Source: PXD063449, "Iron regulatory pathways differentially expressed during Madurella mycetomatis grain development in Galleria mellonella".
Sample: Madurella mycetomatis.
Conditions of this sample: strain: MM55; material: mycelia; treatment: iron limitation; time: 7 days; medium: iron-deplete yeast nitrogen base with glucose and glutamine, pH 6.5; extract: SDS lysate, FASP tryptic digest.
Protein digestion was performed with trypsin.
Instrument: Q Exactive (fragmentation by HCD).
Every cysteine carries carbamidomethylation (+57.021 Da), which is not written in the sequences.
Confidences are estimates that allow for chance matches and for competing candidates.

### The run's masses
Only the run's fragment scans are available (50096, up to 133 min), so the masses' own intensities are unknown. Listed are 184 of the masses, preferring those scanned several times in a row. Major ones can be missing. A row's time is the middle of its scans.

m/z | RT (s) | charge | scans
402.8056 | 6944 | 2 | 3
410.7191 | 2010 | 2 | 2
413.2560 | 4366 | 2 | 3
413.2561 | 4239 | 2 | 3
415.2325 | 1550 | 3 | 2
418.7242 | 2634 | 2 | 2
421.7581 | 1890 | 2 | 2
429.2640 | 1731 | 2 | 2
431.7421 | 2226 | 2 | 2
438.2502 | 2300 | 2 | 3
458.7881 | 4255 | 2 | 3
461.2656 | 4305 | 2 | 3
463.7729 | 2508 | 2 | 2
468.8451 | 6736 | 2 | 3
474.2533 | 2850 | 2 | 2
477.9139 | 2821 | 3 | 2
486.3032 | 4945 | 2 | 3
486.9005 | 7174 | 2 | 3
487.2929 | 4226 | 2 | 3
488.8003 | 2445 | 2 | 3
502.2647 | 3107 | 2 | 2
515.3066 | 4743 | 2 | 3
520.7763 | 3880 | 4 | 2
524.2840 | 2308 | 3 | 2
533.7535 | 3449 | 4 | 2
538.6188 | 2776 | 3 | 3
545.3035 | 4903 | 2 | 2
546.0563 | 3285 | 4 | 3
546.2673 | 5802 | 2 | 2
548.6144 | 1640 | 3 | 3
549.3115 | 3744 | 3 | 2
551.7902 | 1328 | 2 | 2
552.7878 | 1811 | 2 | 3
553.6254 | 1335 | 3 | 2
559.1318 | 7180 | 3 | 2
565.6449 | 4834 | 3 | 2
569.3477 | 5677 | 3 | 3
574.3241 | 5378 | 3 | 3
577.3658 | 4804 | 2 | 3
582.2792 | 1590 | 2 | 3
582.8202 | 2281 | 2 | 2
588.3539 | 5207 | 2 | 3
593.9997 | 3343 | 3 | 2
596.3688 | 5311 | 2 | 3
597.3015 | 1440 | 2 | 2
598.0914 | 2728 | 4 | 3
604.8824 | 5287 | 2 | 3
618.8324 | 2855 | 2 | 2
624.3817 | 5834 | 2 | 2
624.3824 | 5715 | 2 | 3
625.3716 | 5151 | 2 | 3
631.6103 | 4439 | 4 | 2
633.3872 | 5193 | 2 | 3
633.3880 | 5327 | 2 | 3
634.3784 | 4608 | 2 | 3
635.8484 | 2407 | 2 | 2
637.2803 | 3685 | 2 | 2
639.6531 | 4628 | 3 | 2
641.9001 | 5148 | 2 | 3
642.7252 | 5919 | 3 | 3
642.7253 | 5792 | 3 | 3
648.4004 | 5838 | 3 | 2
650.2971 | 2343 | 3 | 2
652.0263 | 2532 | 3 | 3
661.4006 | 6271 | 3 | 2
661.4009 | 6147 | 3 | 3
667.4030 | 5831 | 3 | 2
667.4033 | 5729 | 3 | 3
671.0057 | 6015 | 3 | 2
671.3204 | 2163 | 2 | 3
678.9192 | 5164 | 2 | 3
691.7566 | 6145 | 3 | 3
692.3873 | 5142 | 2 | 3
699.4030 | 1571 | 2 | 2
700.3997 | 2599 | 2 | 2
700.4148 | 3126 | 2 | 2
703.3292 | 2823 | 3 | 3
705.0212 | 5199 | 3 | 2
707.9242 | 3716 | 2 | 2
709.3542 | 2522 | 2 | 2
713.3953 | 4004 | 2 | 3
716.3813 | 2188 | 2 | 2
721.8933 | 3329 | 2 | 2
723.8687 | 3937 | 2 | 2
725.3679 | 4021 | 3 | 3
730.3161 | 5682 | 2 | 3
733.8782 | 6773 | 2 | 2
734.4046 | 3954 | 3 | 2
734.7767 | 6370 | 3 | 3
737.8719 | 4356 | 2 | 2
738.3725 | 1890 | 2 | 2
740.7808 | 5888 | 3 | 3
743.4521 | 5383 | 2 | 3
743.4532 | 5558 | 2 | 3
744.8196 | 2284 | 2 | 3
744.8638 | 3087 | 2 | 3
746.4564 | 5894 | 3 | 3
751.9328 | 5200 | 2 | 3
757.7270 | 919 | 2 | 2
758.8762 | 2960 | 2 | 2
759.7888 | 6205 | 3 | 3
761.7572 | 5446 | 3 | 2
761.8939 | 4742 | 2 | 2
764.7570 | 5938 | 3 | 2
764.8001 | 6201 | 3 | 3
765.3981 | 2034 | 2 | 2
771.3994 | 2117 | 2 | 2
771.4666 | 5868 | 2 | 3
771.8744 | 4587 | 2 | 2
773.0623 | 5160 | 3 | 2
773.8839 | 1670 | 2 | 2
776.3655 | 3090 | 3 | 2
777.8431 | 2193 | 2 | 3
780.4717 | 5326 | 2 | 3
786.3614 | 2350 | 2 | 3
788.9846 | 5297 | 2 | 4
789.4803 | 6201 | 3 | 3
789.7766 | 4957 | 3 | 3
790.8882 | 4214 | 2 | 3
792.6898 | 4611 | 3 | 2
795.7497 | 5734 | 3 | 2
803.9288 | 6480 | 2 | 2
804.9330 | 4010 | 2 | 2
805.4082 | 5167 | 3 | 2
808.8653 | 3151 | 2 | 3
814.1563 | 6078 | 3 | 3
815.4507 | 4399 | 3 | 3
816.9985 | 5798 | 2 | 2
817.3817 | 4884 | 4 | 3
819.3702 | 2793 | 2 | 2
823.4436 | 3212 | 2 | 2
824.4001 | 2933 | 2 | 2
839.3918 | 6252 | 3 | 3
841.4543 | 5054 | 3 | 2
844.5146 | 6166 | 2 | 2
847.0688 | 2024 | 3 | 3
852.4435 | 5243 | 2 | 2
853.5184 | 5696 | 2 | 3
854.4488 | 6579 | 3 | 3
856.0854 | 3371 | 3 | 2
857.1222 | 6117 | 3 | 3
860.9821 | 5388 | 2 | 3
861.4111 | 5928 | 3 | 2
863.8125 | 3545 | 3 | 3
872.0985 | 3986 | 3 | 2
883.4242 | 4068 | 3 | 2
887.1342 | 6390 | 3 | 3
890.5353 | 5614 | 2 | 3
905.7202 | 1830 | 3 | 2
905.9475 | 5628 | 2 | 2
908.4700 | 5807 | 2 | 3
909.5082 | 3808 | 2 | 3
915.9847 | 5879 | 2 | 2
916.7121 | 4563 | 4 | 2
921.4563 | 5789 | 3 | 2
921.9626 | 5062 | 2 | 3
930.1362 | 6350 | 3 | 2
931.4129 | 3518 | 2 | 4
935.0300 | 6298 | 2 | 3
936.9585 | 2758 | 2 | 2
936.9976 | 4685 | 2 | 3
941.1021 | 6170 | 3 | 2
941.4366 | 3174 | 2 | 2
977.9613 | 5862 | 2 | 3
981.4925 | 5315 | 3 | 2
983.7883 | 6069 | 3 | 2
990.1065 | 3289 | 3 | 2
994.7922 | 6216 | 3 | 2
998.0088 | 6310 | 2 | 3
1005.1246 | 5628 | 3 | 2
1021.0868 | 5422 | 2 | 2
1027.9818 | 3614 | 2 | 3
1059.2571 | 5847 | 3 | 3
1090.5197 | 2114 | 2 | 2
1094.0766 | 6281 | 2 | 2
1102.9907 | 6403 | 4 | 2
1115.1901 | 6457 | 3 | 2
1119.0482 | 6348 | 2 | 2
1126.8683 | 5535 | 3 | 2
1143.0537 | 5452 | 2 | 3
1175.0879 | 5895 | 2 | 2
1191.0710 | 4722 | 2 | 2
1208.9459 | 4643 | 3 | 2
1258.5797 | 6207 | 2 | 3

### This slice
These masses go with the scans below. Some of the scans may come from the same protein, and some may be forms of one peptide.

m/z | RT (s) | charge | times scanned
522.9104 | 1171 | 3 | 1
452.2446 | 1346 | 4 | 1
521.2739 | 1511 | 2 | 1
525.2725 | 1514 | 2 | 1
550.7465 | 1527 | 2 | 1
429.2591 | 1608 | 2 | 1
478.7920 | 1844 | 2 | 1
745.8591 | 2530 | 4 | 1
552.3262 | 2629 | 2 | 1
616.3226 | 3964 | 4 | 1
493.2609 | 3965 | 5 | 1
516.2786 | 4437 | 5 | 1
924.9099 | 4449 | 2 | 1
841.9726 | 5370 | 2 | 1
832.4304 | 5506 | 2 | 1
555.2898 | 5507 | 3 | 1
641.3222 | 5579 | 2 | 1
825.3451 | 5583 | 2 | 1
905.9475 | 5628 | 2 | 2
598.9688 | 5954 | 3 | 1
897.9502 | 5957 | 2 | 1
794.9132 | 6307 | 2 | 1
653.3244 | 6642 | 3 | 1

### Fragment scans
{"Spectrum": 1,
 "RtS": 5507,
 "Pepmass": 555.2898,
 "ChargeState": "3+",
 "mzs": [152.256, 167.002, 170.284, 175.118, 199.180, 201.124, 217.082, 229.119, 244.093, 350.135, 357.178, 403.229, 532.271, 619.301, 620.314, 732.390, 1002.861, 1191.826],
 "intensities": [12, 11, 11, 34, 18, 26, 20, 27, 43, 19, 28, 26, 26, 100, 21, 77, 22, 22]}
Matched peaks: 175.118: y1, 403.229: y3, 532.271: y4, 619.301: y5, 732.390: y6, 244.093: b3, 357.178: b4, 201.124: int. IS, 217.082: int. SE, 229.119: int. DL, 350.135: int. ADY
Peptide call: GADLIADYIISEVER (confidence 0.99)
From: Trehalose phosphorylase (MMYC01_207158, A0A175W0C2)

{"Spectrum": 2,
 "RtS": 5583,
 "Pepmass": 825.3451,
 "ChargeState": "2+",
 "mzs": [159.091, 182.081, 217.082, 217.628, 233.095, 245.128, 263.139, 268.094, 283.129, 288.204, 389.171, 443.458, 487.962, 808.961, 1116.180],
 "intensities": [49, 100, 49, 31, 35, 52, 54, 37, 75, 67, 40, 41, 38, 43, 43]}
Matched peaks: 182.081: y1, 283.129: y2, 217.082: b2, 159.091: imm W
Peptide call: DTCSAATWETMLTY (confidence 0.60)
From: Trehalose phosphorylase (MMYC01_207158, A0A175W0C2), if the peptide is right

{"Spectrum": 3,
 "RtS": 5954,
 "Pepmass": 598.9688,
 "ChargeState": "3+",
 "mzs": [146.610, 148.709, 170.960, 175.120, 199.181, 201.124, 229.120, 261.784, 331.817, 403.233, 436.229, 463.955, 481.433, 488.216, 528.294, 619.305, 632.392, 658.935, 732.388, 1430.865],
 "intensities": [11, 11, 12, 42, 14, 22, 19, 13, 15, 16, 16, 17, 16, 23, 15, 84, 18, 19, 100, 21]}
Compared with scan 1, the neutral mass is about 131.04 Da heavier. Shared peaks include scan 1's y1, y3, y5 and y6. Shifted by that mass: scan 1's b4 to 488.216 (b5 here).
Matched peaks: 175.120: y1, 403.233: y3, 619.305: y5, 732.388: y6, 488.216: b5, 201.124: int. IS, 229.120: int. DL
Peptide call: MGADLIADYIISEVER (confidence 0.90)
From: Trehalose phosphorylase (MMYC01_207158, A0A175W0C2)

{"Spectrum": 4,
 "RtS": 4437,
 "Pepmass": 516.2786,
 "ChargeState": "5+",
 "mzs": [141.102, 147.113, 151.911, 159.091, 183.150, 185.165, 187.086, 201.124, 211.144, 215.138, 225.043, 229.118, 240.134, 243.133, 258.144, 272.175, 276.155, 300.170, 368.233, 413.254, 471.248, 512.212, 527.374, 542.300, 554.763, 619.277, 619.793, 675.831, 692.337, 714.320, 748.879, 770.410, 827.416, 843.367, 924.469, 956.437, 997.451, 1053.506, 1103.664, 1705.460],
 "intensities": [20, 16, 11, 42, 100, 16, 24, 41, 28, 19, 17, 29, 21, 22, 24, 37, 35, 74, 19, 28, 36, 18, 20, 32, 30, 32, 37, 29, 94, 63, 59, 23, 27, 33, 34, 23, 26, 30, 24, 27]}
Matched peaks: 147.113: y1, 276.155: y2, 997.451: y8, 692.337: y11^2+, 748.879: y12^2+, 300.170: b2, 413.254: b3, 542.300: b4, 770.410: b6, 258.144: y2-H2O, 272.175: a2, 471.248: int. LELD, 159.091: imm W
Peptide call: LWLELDIVPIVMRPDDEHKEK via the M+2 peak (confidence 0.90)
From: Trehalose phosphorylase (MMYC01_207158, A0A175W0C2)

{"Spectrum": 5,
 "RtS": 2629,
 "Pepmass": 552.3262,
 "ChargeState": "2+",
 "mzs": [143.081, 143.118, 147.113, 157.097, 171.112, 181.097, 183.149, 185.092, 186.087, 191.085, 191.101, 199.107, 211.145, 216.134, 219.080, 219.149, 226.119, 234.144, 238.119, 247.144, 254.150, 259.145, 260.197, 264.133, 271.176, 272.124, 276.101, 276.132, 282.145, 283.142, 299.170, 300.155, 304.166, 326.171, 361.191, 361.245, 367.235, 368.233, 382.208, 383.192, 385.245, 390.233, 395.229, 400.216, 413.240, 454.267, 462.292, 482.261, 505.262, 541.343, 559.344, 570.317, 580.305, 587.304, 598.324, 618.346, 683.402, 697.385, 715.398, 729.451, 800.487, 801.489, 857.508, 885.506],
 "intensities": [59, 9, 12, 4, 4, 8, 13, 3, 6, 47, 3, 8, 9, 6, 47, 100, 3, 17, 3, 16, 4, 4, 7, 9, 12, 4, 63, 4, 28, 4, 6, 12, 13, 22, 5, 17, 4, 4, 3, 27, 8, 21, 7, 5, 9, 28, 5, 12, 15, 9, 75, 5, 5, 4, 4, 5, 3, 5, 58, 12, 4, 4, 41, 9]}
Matched peaks: 147.113: y1, 260.197: y2, 361.245: y3, 462.292: y4, 559.344: y5, 729.451: y7, 800.487: y8, 857.508: y9, 247.144: b2, 304.166: b3, 219.149: a2, 186.087: int. GAG, 282.145: int. PTT-H2O, 299.170: int. GAGL, 300.155: int. PTT, 413.240: int. LPTT
Peptide call: FVGAGLPTTLK (confidence 0.99)
From: Trehalose phosphorylase (MMYC01_207158, A0A175W0C2)

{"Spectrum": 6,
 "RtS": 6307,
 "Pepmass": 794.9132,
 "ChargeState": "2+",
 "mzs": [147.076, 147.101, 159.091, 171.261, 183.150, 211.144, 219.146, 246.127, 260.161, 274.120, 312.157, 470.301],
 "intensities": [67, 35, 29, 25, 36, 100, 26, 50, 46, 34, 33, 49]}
Matched peaks: 147.076: y1, 260.161: y2, 470.301: y4, 274.120: b2, 246.127: a2, 183.150: int. PL-CO, 211.144: int. PL
Peptide call: CIMNFGPSLVPLLQ (confidence 0.85)
From: Trehalose phosphorylase (MMYC01_207158, A0A175W0C2)

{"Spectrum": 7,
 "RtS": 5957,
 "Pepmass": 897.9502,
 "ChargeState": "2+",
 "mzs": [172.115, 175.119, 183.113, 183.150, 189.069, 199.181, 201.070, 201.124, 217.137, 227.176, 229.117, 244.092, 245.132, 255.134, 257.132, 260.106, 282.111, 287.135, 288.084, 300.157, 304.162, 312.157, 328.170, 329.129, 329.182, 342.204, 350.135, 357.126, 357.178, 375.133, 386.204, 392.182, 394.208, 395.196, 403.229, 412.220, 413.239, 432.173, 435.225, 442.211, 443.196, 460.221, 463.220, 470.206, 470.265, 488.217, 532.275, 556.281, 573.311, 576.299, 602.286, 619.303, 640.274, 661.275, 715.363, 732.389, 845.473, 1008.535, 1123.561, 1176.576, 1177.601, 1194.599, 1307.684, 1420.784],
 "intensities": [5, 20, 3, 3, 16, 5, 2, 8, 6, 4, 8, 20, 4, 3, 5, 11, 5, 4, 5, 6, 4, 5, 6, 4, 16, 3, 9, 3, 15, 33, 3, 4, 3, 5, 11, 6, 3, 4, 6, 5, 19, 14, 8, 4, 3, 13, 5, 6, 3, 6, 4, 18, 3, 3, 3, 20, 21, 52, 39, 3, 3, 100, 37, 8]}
The same neutral mass as scan 3, in a different charge state and at about the same time. Shared peaks include scan 3's b5, y1, y3, y5 and y6.
Matched peaks: 175.119: y1, 304.162: y2, 403.229: y3, 532.275: y4, 619.303: y5, 732.389: y6, 845.473: y7, 1008.535: y8, 1123.561: y9, 1194.599: y10, 1307.684: y11, 189.069: b2, 260.106: b3, 375.133: b4, 488.217: b5, 287.135: y2-NH3, 386.204: y3-NH3, 715.363: y6-NH3, 357.126: b4-H2O, 470.206: b5-H2O, 460.221: a5, 183.113: int. IS-H2O, 199.181: int. LI-CO, 201.124: int. IS, 227.176: int. LI, 229.117: int. DL, 244.092: int. GAD, 300.157: int. ADL, 342.204: int. DLI, 350.135: int. ADY, 357.178: int. GADL, 392.182: int. DYI, 413.239: int. ADLI, 463.220: int. IADY
Peptide call: MGADLIADYIISEVER (confidence 0.99)
From: Trehalose phosphorylase (MMYC01_207158, A0A175W0C2)

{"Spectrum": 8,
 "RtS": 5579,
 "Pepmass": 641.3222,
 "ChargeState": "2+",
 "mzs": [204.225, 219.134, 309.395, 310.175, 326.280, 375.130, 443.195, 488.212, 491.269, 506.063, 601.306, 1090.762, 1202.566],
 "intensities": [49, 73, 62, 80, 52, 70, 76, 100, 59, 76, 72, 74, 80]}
Relative to scan 7, this peptide measures about 513.26 Da lighter. Shared peaks include scan 7's b4 and b5. Shifted by that mass: scan 7's y6 to 219.134 (y2 here).
Matched peaks: 219.134: y2, 375.130: b4, 488.212: b5, 601.306: b6
Peptide call: MGADLIADYIIS (confidence 0.85)
From: Trehalose phosphorylase (MMYC01_207158, A0A175W0C2)

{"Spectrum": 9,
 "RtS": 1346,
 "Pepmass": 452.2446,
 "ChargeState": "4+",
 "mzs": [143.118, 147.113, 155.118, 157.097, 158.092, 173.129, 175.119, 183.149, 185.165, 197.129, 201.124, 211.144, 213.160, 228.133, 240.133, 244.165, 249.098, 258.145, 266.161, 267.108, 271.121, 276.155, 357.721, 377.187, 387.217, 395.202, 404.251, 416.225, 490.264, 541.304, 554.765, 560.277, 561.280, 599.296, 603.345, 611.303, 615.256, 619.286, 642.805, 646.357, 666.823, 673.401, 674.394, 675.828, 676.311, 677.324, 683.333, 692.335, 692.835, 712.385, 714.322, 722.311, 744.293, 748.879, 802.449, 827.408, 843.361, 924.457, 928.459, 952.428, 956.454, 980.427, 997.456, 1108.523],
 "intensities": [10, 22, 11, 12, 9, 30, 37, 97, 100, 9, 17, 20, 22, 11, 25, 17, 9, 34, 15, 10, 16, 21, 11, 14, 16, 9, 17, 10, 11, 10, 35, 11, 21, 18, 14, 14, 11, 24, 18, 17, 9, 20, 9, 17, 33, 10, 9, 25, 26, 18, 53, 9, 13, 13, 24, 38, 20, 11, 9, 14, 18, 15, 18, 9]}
Matched peaks: 147.113: y1, 276.155: y2, 404.251: y3, 541.304: y4, 997.456: y8, 642.805: y10^2+, 692.335: y11^2+, 748.879: y12^2+, 213.160: b2, 258.145: y2-H2O, 980.427: y8-NH3, 683.333: y11-H2O^2+, 185.165: a2, 387.217: int. VMR, 395.202: int. EHK, 722.311: int. PDDEHK, 692.835: y11^2+ iso1
Peptide call: IVPIVMRPDDEHKEK (confidence 0.99)
From: Trehalose phosphorylase (MMYC01_207158, A0A175W0C2)

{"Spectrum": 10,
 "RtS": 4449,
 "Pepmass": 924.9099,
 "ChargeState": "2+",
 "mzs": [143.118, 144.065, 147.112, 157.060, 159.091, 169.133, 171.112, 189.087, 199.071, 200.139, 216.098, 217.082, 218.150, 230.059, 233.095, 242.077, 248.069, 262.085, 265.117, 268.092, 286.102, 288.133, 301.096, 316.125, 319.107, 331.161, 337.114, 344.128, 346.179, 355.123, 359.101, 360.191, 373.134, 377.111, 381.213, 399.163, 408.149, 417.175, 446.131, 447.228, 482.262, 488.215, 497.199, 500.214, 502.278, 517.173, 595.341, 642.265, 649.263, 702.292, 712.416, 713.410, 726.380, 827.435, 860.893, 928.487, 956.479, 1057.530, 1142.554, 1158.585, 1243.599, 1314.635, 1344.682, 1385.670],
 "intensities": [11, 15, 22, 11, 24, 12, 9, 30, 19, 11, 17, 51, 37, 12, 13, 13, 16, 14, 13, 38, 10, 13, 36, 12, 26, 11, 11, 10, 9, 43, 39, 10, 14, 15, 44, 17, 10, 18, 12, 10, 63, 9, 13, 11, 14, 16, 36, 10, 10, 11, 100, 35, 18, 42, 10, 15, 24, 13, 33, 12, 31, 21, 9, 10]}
Matched peaks: 147.112: y1, 218.150: y2, 381.213: y3, 482.262: y4, 595.341: y5, 726.380: y6, 827.435: y7, 956.479: y8, 1142.554: y9, 1243.599: y10, 1314.635: y11, 1385.670: y12, 217.082: b2, 377.111: b3, 200.139: y2-H2O, 199.071: b2-H2O, 359.101: b3-H2O, 446.131: b4-H2O, 517.173: b5-H2O, 189.087: a2, 230.059: int. CS-H2O, 233.095: int. TM, 248.069: int. CS, 262.085: int. TC, 265.117: int. TY, 288.133: int. TW, 301.096: int. CSA-H2O, 319.107: int. CSA, 331.161: int. SAAT, 346.179: int. TML, 399.163: int. TWE-H2O, 417.175: int. TWE, 447.228: int. TMLT, 488.215: int. ATWE, 159.091: imm W
Peptide call: DTCSAATWETMLTYAK (confidence 0.99)
From: Trehalose phosphorylase (MMYC01_207158, A0A175W0C2)

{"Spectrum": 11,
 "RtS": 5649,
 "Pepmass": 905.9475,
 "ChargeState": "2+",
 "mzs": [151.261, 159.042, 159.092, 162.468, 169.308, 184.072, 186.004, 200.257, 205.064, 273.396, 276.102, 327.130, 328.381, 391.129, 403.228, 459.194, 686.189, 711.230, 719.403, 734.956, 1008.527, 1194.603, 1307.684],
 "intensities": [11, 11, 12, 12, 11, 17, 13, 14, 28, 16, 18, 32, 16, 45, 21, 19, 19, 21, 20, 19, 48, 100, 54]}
Compared with scan 7, the neutral mass is about 15.99 Da heavier. Shared peaks include that scan's y3, y8, y10 and y11. Moved by the same mass: scan 7's b2 to 205.064, b3 to 276.102, b4 to 391.129.
Matched peaks: 403.228: y3, 1008.527: y8, 1194.603: y10, 1307.684: y11, 205.064: b2, 276.102: b3, 391.129: b4, 327.130: b4-CH4SO
Peptide call: M(ox)GADLIADYIISEVER (confidence 0.90)
From: Trehalose phosphorylase (MMYC01_207158, A0A175W0C2)

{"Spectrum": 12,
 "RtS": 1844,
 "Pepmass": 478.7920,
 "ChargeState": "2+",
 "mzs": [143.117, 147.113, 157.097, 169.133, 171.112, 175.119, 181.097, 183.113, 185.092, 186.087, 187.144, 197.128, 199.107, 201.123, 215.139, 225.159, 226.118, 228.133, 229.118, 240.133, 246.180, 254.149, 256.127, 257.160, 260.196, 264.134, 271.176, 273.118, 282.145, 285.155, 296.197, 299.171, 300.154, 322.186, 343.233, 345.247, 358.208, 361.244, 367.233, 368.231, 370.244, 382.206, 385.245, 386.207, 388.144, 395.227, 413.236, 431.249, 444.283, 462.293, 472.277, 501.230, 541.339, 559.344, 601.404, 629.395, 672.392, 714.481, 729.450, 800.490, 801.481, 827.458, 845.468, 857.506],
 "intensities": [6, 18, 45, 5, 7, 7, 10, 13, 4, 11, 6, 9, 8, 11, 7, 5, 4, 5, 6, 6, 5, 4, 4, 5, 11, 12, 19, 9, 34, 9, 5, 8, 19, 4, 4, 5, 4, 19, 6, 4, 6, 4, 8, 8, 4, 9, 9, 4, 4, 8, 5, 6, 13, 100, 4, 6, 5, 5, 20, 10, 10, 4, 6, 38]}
Against scan 5, the neutral mass is about 147.07 Da lighter. Recurring here: scan 5's y1, y2, y3, y4, y5, y7, y8 and y9. Moved by the same mass: that scan's b3 to 157.097 (b2 here).
Matched peaks: 147.113: y1, 260.196: y2, 361.244: y3, 462.293: y4, 559.344: y5, 729.450: y7, 800.490: y8, 857.506: y9, 157.097: b2, 228.133: b3, 285.155: b4, 343.233: y3-H2O, 444.283: y4-H2O, 541.339: y5-H2O, 257.160: a4, 143.117: int. GL-CO, 171.112: int. GL, 181.097: int. PT-H2O, 186.087: int. GAG, 187.144: int. TL-CO, 197.128: int. TL-H2O, 199.107: int. PT, 215.139: int. TL, 282.145: int. PTT-H2O, 299.171: int. GAGL, 300.154: int. PTT, 413.236: int. LPTT
Peptide call: VGAGLPTTLK (confidence 0.99)
From: Trehalose phosphorylase (MMYC01_207158, A0A175W0C2)

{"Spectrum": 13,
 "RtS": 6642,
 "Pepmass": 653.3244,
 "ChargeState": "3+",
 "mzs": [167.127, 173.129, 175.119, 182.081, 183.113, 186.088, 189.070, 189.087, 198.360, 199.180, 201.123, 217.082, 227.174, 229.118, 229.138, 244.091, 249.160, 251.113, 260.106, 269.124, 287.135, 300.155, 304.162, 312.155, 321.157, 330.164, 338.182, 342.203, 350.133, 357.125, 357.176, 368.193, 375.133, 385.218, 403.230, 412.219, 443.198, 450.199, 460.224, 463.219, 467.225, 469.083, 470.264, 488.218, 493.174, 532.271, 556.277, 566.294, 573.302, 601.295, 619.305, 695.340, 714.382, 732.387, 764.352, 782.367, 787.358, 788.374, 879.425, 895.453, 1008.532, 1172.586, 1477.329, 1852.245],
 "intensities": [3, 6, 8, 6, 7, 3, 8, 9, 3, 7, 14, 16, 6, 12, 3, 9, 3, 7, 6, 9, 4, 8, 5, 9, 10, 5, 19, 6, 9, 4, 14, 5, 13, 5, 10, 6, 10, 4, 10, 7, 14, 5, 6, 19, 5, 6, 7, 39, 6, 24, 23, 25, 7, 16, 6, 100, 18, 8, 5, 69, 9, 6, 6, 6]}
Compared with scan 7, this peptide measures about 163.07 Da heavier. Recurring here: that scan's b2, b3, b4 and b5. Shifted by that mass: scan 7's y1 to 338.182 (y2 here), y2 to 467.225 (y3 here), y3 to 566.294 (y4 here), y4 to 695.340 (y5 here), y5 to 782.367 (y6 here).
Matched peaks: 182.081: y1, 338.182: y2, 467.225: y3, 566.294: y4, 695.340: y5, 782.367: y6, 895.453: y7, 1008.532: y8, 189.070: b2, 260.106: b3, 375.133: b4, 488.218: b5, 787.358: b8, 321.157: y2-NH3, 450.199: y3-NH3, 764.352: y6-H2O, 357.125: b4-H2O, 460.224: a5, 173.129: int. IS-CO, 183.113: int. IS-H2O, 189.087: int. SE-CO, 199.180: int. LI-CO, 201.123: int. IS, 217.082: int. SE, 227.174: int. LI, 229.118: int. DL, 244.091: int. GAD, 300.155: int. ADL, 312.155: int. ISE-H2O, 330.164: int. ISE, 342.203: int. DLI, 350.133: int. ADY, 357.176: int. GADL, 385.218: int. VER, 463.219: int. IADY
Peptide call: MGADLIADYIISEVERY (confidence 0.99)
From: Trehalose phosphorylase (MMYC01_207158, A0A175W0C2)

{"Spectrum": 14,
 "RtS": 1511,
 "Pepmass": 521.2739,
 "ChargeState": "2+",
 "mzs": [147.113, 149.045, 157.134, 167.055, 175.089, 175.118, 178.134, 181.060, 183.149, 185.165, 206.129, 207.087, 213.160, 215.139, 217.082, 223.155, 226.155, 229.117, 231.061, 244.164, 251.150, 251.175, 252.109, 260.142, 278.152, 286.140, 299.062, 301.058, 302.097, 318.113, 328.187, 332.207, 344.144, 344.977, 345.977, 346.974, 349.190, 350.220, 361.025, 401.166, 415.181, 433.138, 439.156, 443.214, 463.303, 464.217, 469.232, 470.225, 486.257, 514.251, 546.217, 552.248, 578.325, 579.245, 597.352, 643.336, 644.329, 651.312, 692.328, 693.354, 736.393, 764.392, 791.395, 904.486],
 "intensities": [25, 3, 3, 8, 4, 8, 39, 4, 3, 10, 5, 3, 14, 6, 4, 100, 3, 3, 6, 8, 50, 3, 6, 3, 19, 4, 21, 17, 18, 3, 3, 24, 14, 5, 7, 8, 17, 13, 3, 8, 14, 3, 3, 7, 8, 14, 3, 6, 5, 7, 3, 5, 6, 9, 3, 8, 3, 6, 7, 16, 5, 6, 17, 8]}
Matched peaks: 147.113: y1, 278.152: y2, 349.190: y3, 464.217: y4, 579.245: y5, 692.328: y6, 791.395: y7, 904.486: y8, 251.150: b2, 350.220: b3, 463.303: b4, 578.325: b5, 693.354: b6, 764.392: b7, 260.142: y2-H2O, 332.207: b3-H2O, 223.155: a2, 736.393: a7, 185.165: int. IV-CO, 213.160: int. IV, 229.117: int. LD, 231.061: int. DD, 302.097: int. DDA, 318.113: int. DAM, 328.187: int. VLD, 344.144: int. LDD, 415.181: int. LDDA, 433.138: int. DDAM, 443.214: int. VLDD
Peptide call: HIVLDDAMK (confidence 0.99)
From: Trehalose phosphorylase (MMYC01_207158, A0A175W0C2)

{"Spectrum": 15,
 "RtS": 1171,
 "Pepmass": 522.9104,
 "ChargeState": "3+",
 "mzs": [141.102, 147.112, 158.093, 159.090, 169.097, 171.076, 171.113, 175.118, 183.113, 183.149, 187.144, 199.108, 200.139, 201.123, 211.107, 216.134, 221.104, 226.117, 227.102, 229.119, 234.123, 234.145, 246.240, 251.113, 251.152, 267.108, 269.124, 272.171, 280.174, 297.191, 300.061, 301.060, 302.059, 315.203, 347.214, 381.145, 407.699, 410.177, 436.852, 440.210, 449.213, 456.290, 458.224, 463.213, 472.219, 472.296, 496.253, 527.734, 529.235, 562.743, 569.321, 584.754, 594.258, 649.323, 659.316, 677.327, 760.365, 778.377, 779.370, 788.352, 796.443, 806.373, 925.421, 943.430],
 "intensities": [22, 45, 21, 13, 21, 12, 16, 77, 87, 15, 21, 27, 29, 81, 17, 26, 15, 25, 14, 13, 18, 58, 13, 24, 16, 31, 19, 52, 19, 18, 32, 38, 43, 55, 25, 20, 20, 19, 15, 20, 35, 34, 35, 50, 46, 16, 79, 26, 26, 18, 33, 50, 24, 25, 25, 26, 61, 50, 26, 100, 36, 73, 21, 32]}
Matched peaks: 147.112: y1, 234.145: y2, 229.119: b2, 677.327: b5, 806.373: b6, 943.430: b7, 472.219: b7^2+, 216.134: y2-H2O, 211.107: b2-H2O, 496.253: b4-H2O, 659.316: b5-H2O, 788.352: b6-H2O, 925.421: b7-H2O, 463.213: b7-H2O^2+, 527.734: b8-H2O^2+, 584.754: b9-H2O^2+, 201.123: a2, 778.377: a6, 449.213: int. ERY
Peptide call: EVERYEHENFSK (confidence 0.99)
From: Trehalose phosphorylase (MMYC01_207158, A0A175W0C2)

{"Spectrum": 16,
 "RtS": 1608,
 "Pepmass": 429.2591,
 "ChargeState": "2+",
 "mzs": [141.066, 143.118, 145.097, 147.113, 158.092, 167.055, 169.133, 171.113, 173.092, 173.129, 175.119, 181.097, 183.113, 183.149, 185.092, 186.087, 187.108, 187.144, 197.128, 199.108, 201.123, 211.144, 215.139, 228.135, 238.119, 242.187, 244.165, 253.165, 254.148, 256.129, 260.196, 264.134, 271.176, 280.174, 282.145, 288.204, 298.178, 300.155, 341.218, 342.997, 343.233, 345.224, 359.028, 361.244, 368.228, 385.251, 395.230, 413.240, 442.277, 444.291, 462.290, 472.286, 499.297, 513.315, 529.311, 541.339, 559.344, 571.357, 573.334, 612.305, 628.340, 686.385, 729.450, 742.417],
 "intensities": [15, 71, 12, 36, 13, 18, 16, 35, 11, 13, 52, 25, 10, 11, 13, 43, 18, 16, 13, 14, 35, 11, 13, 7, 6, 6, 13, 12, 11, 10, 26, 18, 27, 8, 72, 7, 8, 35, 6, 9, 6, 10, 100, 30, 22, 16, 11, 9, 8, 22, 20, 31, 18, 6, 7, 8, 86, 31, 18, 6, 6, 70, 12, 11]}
Compared with scan 12, the neutral mass is about 99.07 Da lighter. Shared peaks include scan 12's y1, y2, y3, y4, y5 and y7. Shifted by that mass: that scan's b4 to 186.087 (b3 here).
Matched peaks: 147.113: y1, 260.196: y2, 361.244: y3, 462.290: y4, 559.344: y5, 280.174: y5^2+, 729.450: y7, 186.087: b3, 242.187: y2-H2O, 343.233: y3-H2O, 541.339: y5-H2O, 158.092: a3, 282.145: int. PTT-H2O, 300.155: int. PTT, 413.240: int. LPTT
Peptide call: GAGLPTTLK (confidence 0.99)
From: Trehalose phosphorylase (MMYC01_207158, A0A175W0C2)

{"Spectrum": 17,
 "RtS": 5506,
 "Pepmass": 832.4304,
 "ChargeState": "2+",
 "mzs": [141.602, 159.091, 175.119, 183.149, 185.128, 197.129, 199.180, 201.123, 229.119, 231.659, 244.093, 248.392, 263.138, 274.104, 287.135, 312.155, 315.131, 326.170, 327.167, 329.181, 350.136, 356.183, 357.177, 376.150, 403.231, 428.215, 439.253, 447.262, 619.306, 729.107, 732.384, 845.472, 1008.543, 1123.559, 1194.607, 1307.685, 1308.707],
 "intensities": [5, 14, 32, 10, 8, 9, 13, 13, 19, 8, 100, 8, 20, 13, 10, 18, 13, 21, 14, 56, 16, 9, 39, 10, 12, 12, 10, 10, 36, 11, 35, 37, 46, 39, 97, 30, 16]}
The same neutral mass as scan 1, in a different charge state and at about the same time. Recurring here: scan 1's b3, b4, y1, y3, y5 and y6.
Matched peaks: 175.119: y1, 403.231: y3, 619.306: y5, 732.384: y6, 845.472: y7, 1008.543: y8, 1123.559: y9, 1194.607: y10, 1307.685: y11, 244.093: b3, 357.177: b4, 287.135: y2-NH3, 329.181: a4, 185.128: int. IA, 201.123: int. IS, 229.119: int. DL, 350.136: int. ADY
Peptide call: GADLIADYIISEVER (confidence 0.99)
From: Trehalose phosphorylase (MMYC01_207158, A0A175W0C2)

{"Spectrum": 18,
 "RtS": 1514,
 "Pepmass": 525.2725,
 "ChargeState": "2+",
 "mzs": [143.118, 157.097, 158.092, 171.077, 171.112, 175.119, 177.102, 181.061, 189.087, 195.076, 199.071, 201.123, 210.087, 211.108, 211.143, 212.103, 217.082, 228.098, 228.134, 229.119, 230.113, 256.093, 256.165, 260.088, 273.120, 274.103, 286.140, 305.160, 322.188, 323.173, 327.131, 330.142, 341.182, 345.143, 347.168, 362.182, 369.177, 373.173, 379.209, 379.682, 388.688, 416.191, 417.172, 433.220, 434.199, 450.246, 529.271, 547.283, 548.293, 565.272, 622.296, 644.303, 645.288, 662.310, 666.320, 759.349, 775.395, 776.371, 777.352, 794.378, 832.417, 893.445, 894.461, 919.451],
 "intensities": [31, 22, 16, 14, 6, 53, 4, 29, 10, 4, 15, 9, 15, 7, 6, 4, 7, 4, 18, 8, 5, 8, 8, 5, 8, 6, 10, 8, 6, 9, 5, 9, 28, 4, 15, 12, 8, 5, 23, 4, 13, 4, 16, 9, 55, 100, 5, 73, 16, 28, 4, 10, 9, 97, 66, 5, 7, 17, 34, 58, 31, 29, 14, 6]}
Matched peaks: 175.119: y1, 322.188: y2, 379.209: y3, 450.246: y4, 565.272: y5, 666.320: y6, 794.378: y7, 893.445: y8, 157.097: b2, 256.165: b3, 158.092: y1-NH3, 305.160: y2-NH3, 362.182: y3-NH3, 433.220: y4-NH3, 776.371: y7-H2O, 777.352: y7-NH3, 388.688: y7-H2O^2+, 212.103: int. QT-H2O, 228.134: int. VQ, 230.113: int. QT, 327.131: int. QTD-H2O, 345.143: int. QTD
Peptide call: GVVQTDAGFR (confidence 0.99)
From: Trehalose phosphorylase (MMYC01_207158, A0A175W0C2)
Apparently also in the isolation window: ESGIDLSGDR (2+), giving 217.082: b2, 274.103: b3, 347.168: y3, 434.199: y4, 547.283: y5, 662.310: y6, 759.349: b8, 775.395: y7, 832.417: y8, 919.451: y9

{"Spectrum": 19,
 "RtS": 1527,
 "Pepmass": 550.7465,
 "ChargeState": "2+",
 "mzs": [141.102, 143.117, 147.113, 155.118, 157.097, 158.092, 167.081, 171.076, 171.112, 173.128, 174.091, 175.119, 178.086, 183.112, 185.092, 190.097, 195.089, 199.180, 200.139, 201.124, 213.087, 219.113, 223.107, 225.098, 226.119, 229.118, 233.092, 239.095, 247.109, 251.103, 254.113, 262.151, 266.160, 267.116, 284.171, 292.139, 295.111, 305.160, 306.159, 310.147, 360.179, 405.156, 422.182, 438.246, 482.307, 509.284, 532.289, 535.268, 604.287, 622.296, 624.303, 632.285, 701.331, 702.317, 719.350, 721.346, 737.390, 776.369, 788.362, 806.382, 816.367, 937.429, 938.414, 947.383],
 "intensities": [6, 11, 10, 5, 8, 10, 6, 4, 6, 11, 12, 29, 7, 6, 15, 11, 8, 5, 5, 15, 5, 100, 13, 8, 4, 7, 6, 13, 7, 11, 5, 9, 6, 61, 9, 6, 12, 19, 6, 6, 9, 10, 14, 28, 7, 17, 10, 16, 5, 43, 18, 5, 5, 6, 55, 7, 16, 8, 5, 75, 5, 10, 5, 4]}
Matched peaks: 175.119: y1, 262.151: y2, 422.182: y3, 535.268: y4, 622.296: y5, 719.350: y6, 360.179: y6^2+, 806.382: y7, 937.429: y8, 295.111: b2, 158.092: y1-NH3, 405.156: y3-NH3, 604.287: y5-H2O, 702.317: y6-NH3, 267.116: a2, 157.097: int. SP-CO, 167.081: int. SP-H2O, 173.128: int. SL-CO, 183.112: int. SL-H2O, 185.092: int. SP, 201.124: int. SL
Peptide call: YMSPSLCSR (confidence 0.99)
From: Trehalose phosphorylase (MMYC01_207158, A0A175W0C2)

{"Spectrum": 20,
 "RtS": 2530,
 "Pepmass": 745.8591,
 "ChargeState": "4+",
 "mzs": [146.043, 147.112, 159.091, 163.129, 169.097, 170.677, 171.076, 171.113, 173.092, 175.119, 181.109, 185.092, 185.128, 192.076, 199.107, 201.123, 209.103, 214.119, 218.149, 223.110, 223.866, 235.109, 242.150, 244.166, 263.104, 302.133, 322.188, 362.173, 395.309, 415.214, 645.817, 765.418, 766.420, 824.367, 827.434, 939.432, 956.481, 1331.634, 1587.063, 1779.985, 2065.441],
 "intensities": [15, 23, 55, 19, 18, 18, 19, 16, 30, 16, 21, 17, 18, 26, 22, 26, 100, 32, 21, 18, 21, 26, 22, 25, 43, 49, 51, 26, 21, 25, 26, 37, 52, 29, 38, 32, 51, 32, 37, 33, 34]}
Matched peaks: 147.112: y1, 218.149: y2, 827.434: y7, 956.481: y8, 209.103: b2, 322.188: b3, 201.123: y2-NH3, 939.432: y8-NH3, 824.367: b15-NH3^2+, 181.109: a2, 159.091: imm W
Peptide call: AHLTTVQNHKDTCSAATWETMLTYAK via the M+2 peak (confidence 0.55)
From: Trehalose phosphorylase (MMYC01_207158, A0A175W0C2), if the peptide is right

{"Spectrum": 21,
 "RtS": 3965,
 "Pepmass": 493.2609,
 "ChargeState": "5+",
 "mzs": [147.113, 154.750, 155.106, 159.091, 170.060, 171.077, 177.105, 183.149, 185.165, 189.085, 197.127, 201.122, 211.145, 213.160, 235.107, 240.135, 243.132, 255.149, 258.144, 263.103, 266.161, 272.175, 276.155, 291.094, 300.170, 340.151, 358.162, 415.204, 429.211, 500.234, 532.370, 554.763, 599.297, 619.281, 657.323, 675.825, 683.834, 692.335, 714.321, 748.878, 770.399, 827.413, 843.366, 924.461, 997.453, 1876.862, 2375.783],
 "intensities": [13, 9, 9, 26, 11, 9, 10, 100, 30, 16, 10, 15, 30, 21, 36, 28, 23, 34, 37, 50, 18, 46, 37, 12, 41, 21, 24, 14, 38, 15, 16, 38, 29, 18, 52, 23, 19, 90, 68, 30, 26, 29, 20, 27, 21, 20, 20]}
Against scan 9, the neutral mass is about 656.32 Da heavier. Shared peaks include that scan's y1, y2, y8, y11^2+ and y12^2+.
Matched peaks: 147.113: y1, 276.155: y2, 997.453: y8, 692.335: y11^2+, 748.878: y12^2+, 300.170: b2, 429.211: b3, 657.323: b5, 770.399: b6, 258.144: y2-H2O, 272.175: a2, 340.151: int. ELD-H2O, 358.162: int. ELD, 159.091: imm W
Peptide call: WLELDIVPIVMRPDDEHKEK (confidence 0.90)
From: Trehalose phosphorylase (MMYC01_207158, A0A175W0C2)

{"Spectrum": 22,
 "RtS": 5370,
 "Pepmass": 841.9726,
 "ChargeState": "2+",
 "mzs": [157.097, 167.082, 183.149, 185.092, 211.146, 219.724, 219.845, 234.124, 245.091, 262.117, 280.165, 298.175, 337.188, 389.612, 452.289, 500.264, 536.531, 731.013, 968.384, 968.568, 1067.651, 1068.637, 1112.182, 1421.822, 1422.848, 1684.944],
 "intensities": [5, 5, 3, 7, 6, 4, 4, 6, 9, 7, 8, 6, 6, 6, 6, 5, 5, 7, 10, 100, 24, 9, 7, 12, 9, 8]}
Matched peaks: 968.568: y8, 1067.651: y9, 1421.822: y13, 262.117: b2, 500.264: y4-NH3, 245.091: b2-NH3, 234.124: a2, 157.097: int. VG, 167.082: int. PS-H2O, 183.149: int. PL-CO, 185.092: int. PS, 211.146: int. PL, 280.165: int. PSL-H2O, 298.175: int. PSL, 452.289: int. PLLQ
Peptide call: NFGPSLVPLLQVGWR (confidence 0.60)
From: Trehalose phosphorylase (MMYC01_207158, A0A175W0C2), if the peptide is right

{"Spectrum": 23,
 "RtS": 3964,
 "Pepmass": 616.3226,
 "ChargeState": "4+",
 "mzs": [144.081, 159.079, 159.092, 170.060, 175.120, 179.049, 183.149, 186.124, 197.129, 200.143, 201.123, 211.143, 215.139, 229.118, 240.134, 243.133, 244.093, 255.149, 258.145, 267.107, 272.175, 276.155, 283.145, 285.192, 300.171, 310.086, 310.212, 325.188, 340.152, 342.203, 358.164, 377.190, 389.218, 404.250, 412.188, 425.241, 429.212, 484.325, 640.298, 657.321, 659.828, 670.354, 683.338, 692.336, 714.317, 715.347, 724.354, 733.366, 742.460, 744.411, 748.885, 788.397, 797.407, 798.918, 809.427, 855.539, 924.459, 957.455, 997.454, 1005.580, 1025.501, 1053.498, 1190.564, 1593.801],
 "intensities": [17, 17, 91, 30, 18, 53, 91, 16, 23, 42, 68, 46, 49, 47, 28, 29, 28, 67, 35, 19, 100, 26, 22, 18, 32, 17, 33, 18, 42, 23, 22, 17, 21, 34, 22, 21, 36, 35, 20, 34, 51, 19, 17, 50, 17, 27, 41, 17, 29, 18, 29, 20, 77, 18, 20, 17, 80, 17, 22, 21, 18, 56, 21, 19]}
The same neutral mass as scan 21, in a different charge state and at about the same time. Shared peaks include scan 21's b2, b3, b5, y2, y8, y11^2+ and y12^2+.
Matched peaks: 276.155: y2, 404.250: y3, 670.354: y5, 997.454: y8, 692.336: y11^2+, 748.885: y12^2+, 1593.801: y13, 797.407: y13^2+, 300.171: b2, 429.212: b3, 657.321: b5, 258.145: y2-H2O, 683.338: y11-H2O^2+, 788.397: y13-H2O^2+, 272.175: a2, 310.212: int. IVP, 340.152: int. ELD-H2O, 342.203: int. LDI, 358.164: int. ELD, 425.241: int. DIVP, 159.092: imm W
Peptide call: WLELDIVPIVMRPDDEHKEK (confidence 0.99)
From: Trehalose phosphorylase (MMYC01_207158, A0A175W0C2)

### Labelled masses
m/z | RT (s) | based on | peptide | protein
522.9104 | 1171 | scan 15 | EVERYEHENFSK | Trehalose phosphorylase (A0A175W0C2)
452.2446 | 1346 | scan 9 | IVPIVMRPDDEHKEK | Trehalose phosphorylase (A0A175W0C2)
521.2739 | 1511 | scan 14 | HIVLDDAMK | Trehalose phosphorylase (A0A175W0C2)
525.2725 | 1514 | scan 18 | GVVQTDAGFR | Trehalose phosphorylase (A0A175W0C2)
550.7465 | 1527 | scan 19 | YMSPSLCSR | Trehalose phosphorylase (A0A175W0C2)
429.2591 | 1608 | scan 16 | GAGLPTTLK | Trehalose phosphorylase (A0A175W0C2)
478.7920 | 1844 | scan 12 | VGAGLPTTLK | Trehalose phosphorylase (A0A175W0C2)
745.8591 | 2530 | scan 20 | AHLTTVQNHKDTCSAATWETMLTYAK via the M+2 peak (uncertain) | Trehalose phosphorylase (A0A175W0C2), if the peptide is right
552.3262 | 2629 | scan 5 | FVGAGLPTTLK | Trehalose phosphorylase (A0A175W0C2)
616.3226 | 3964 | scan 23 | WLELDIVPIVMRPDDEHKEK | Trehalose phosphorylase (A0A175W0C2)
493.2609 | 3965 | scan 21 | WLELDIVPIVMRPDDEHKEK | Trehalose phosphorylase (A0A175W0C2)
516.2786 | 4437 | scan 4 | LWLELDIVPIVMRPDDEHKEK via the M+2 peak | Trehalose phosphorylase (A0A175W0C2)
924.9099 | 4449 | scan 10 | DTCSAATWETMLTYAK | Trehalose phosphorylase (A0A175W0C2)
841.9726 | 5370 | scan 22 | NFGPSLVPLLQVGWR (uncertain) | Trehalose phosphorylase (A0A175W0C2), if the peptide is right
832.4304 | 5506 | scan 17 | GADLIADYIISEVER | Trehalose phosphorylase (A0A175W0C2)
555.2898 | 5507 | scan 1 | GADLIADYIISEVER | Trehalose phosphorylase (A0A175W0C2)
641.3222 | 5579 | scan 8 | MGADLIADYIIS | Trehalose phosphorylase (A0A175W0C2)
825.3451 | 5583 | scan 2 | DTCSAATWETMLTY (uncertain) | Trehalose phosphorylase (A0A175W0C2), if the peptide is right
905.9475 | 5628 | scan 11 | M(ox)GADLIADYIISEVER | Trehalose phosphorylase (A0A175W0C2)
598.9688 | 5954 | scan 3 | MGADLIADYIISEVER | Trehalose phosphorylase (A0A175W0C2)
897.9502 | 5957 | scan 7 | MGADLIADYIISEVER | Trehalose phosphorylase (A0A175W0C2)
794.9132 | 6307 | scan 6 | CIMNFGPSLVPLLQ | Trehalose phosphorylase (A0A175W0C2)
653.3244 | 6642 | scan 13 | MGADLIADYIISEVERY | Trehalose phosphorylase (A0A175W0C2)

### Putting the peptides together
- Scans 1, 3, 4, 5, 6, 7, 8, 9, 10, 11, 12, 13, 14, 15, 16, 17, 18, 19, 21 and 23: 16 peptides of Trehalose phosphorylase (MMYC01_207158, A0A175W0C2). These scans cover residues 220-293, 312-325, 330-339 and 350-365 of its 849 residues. Scans 2, 20 and 22 may belong here too.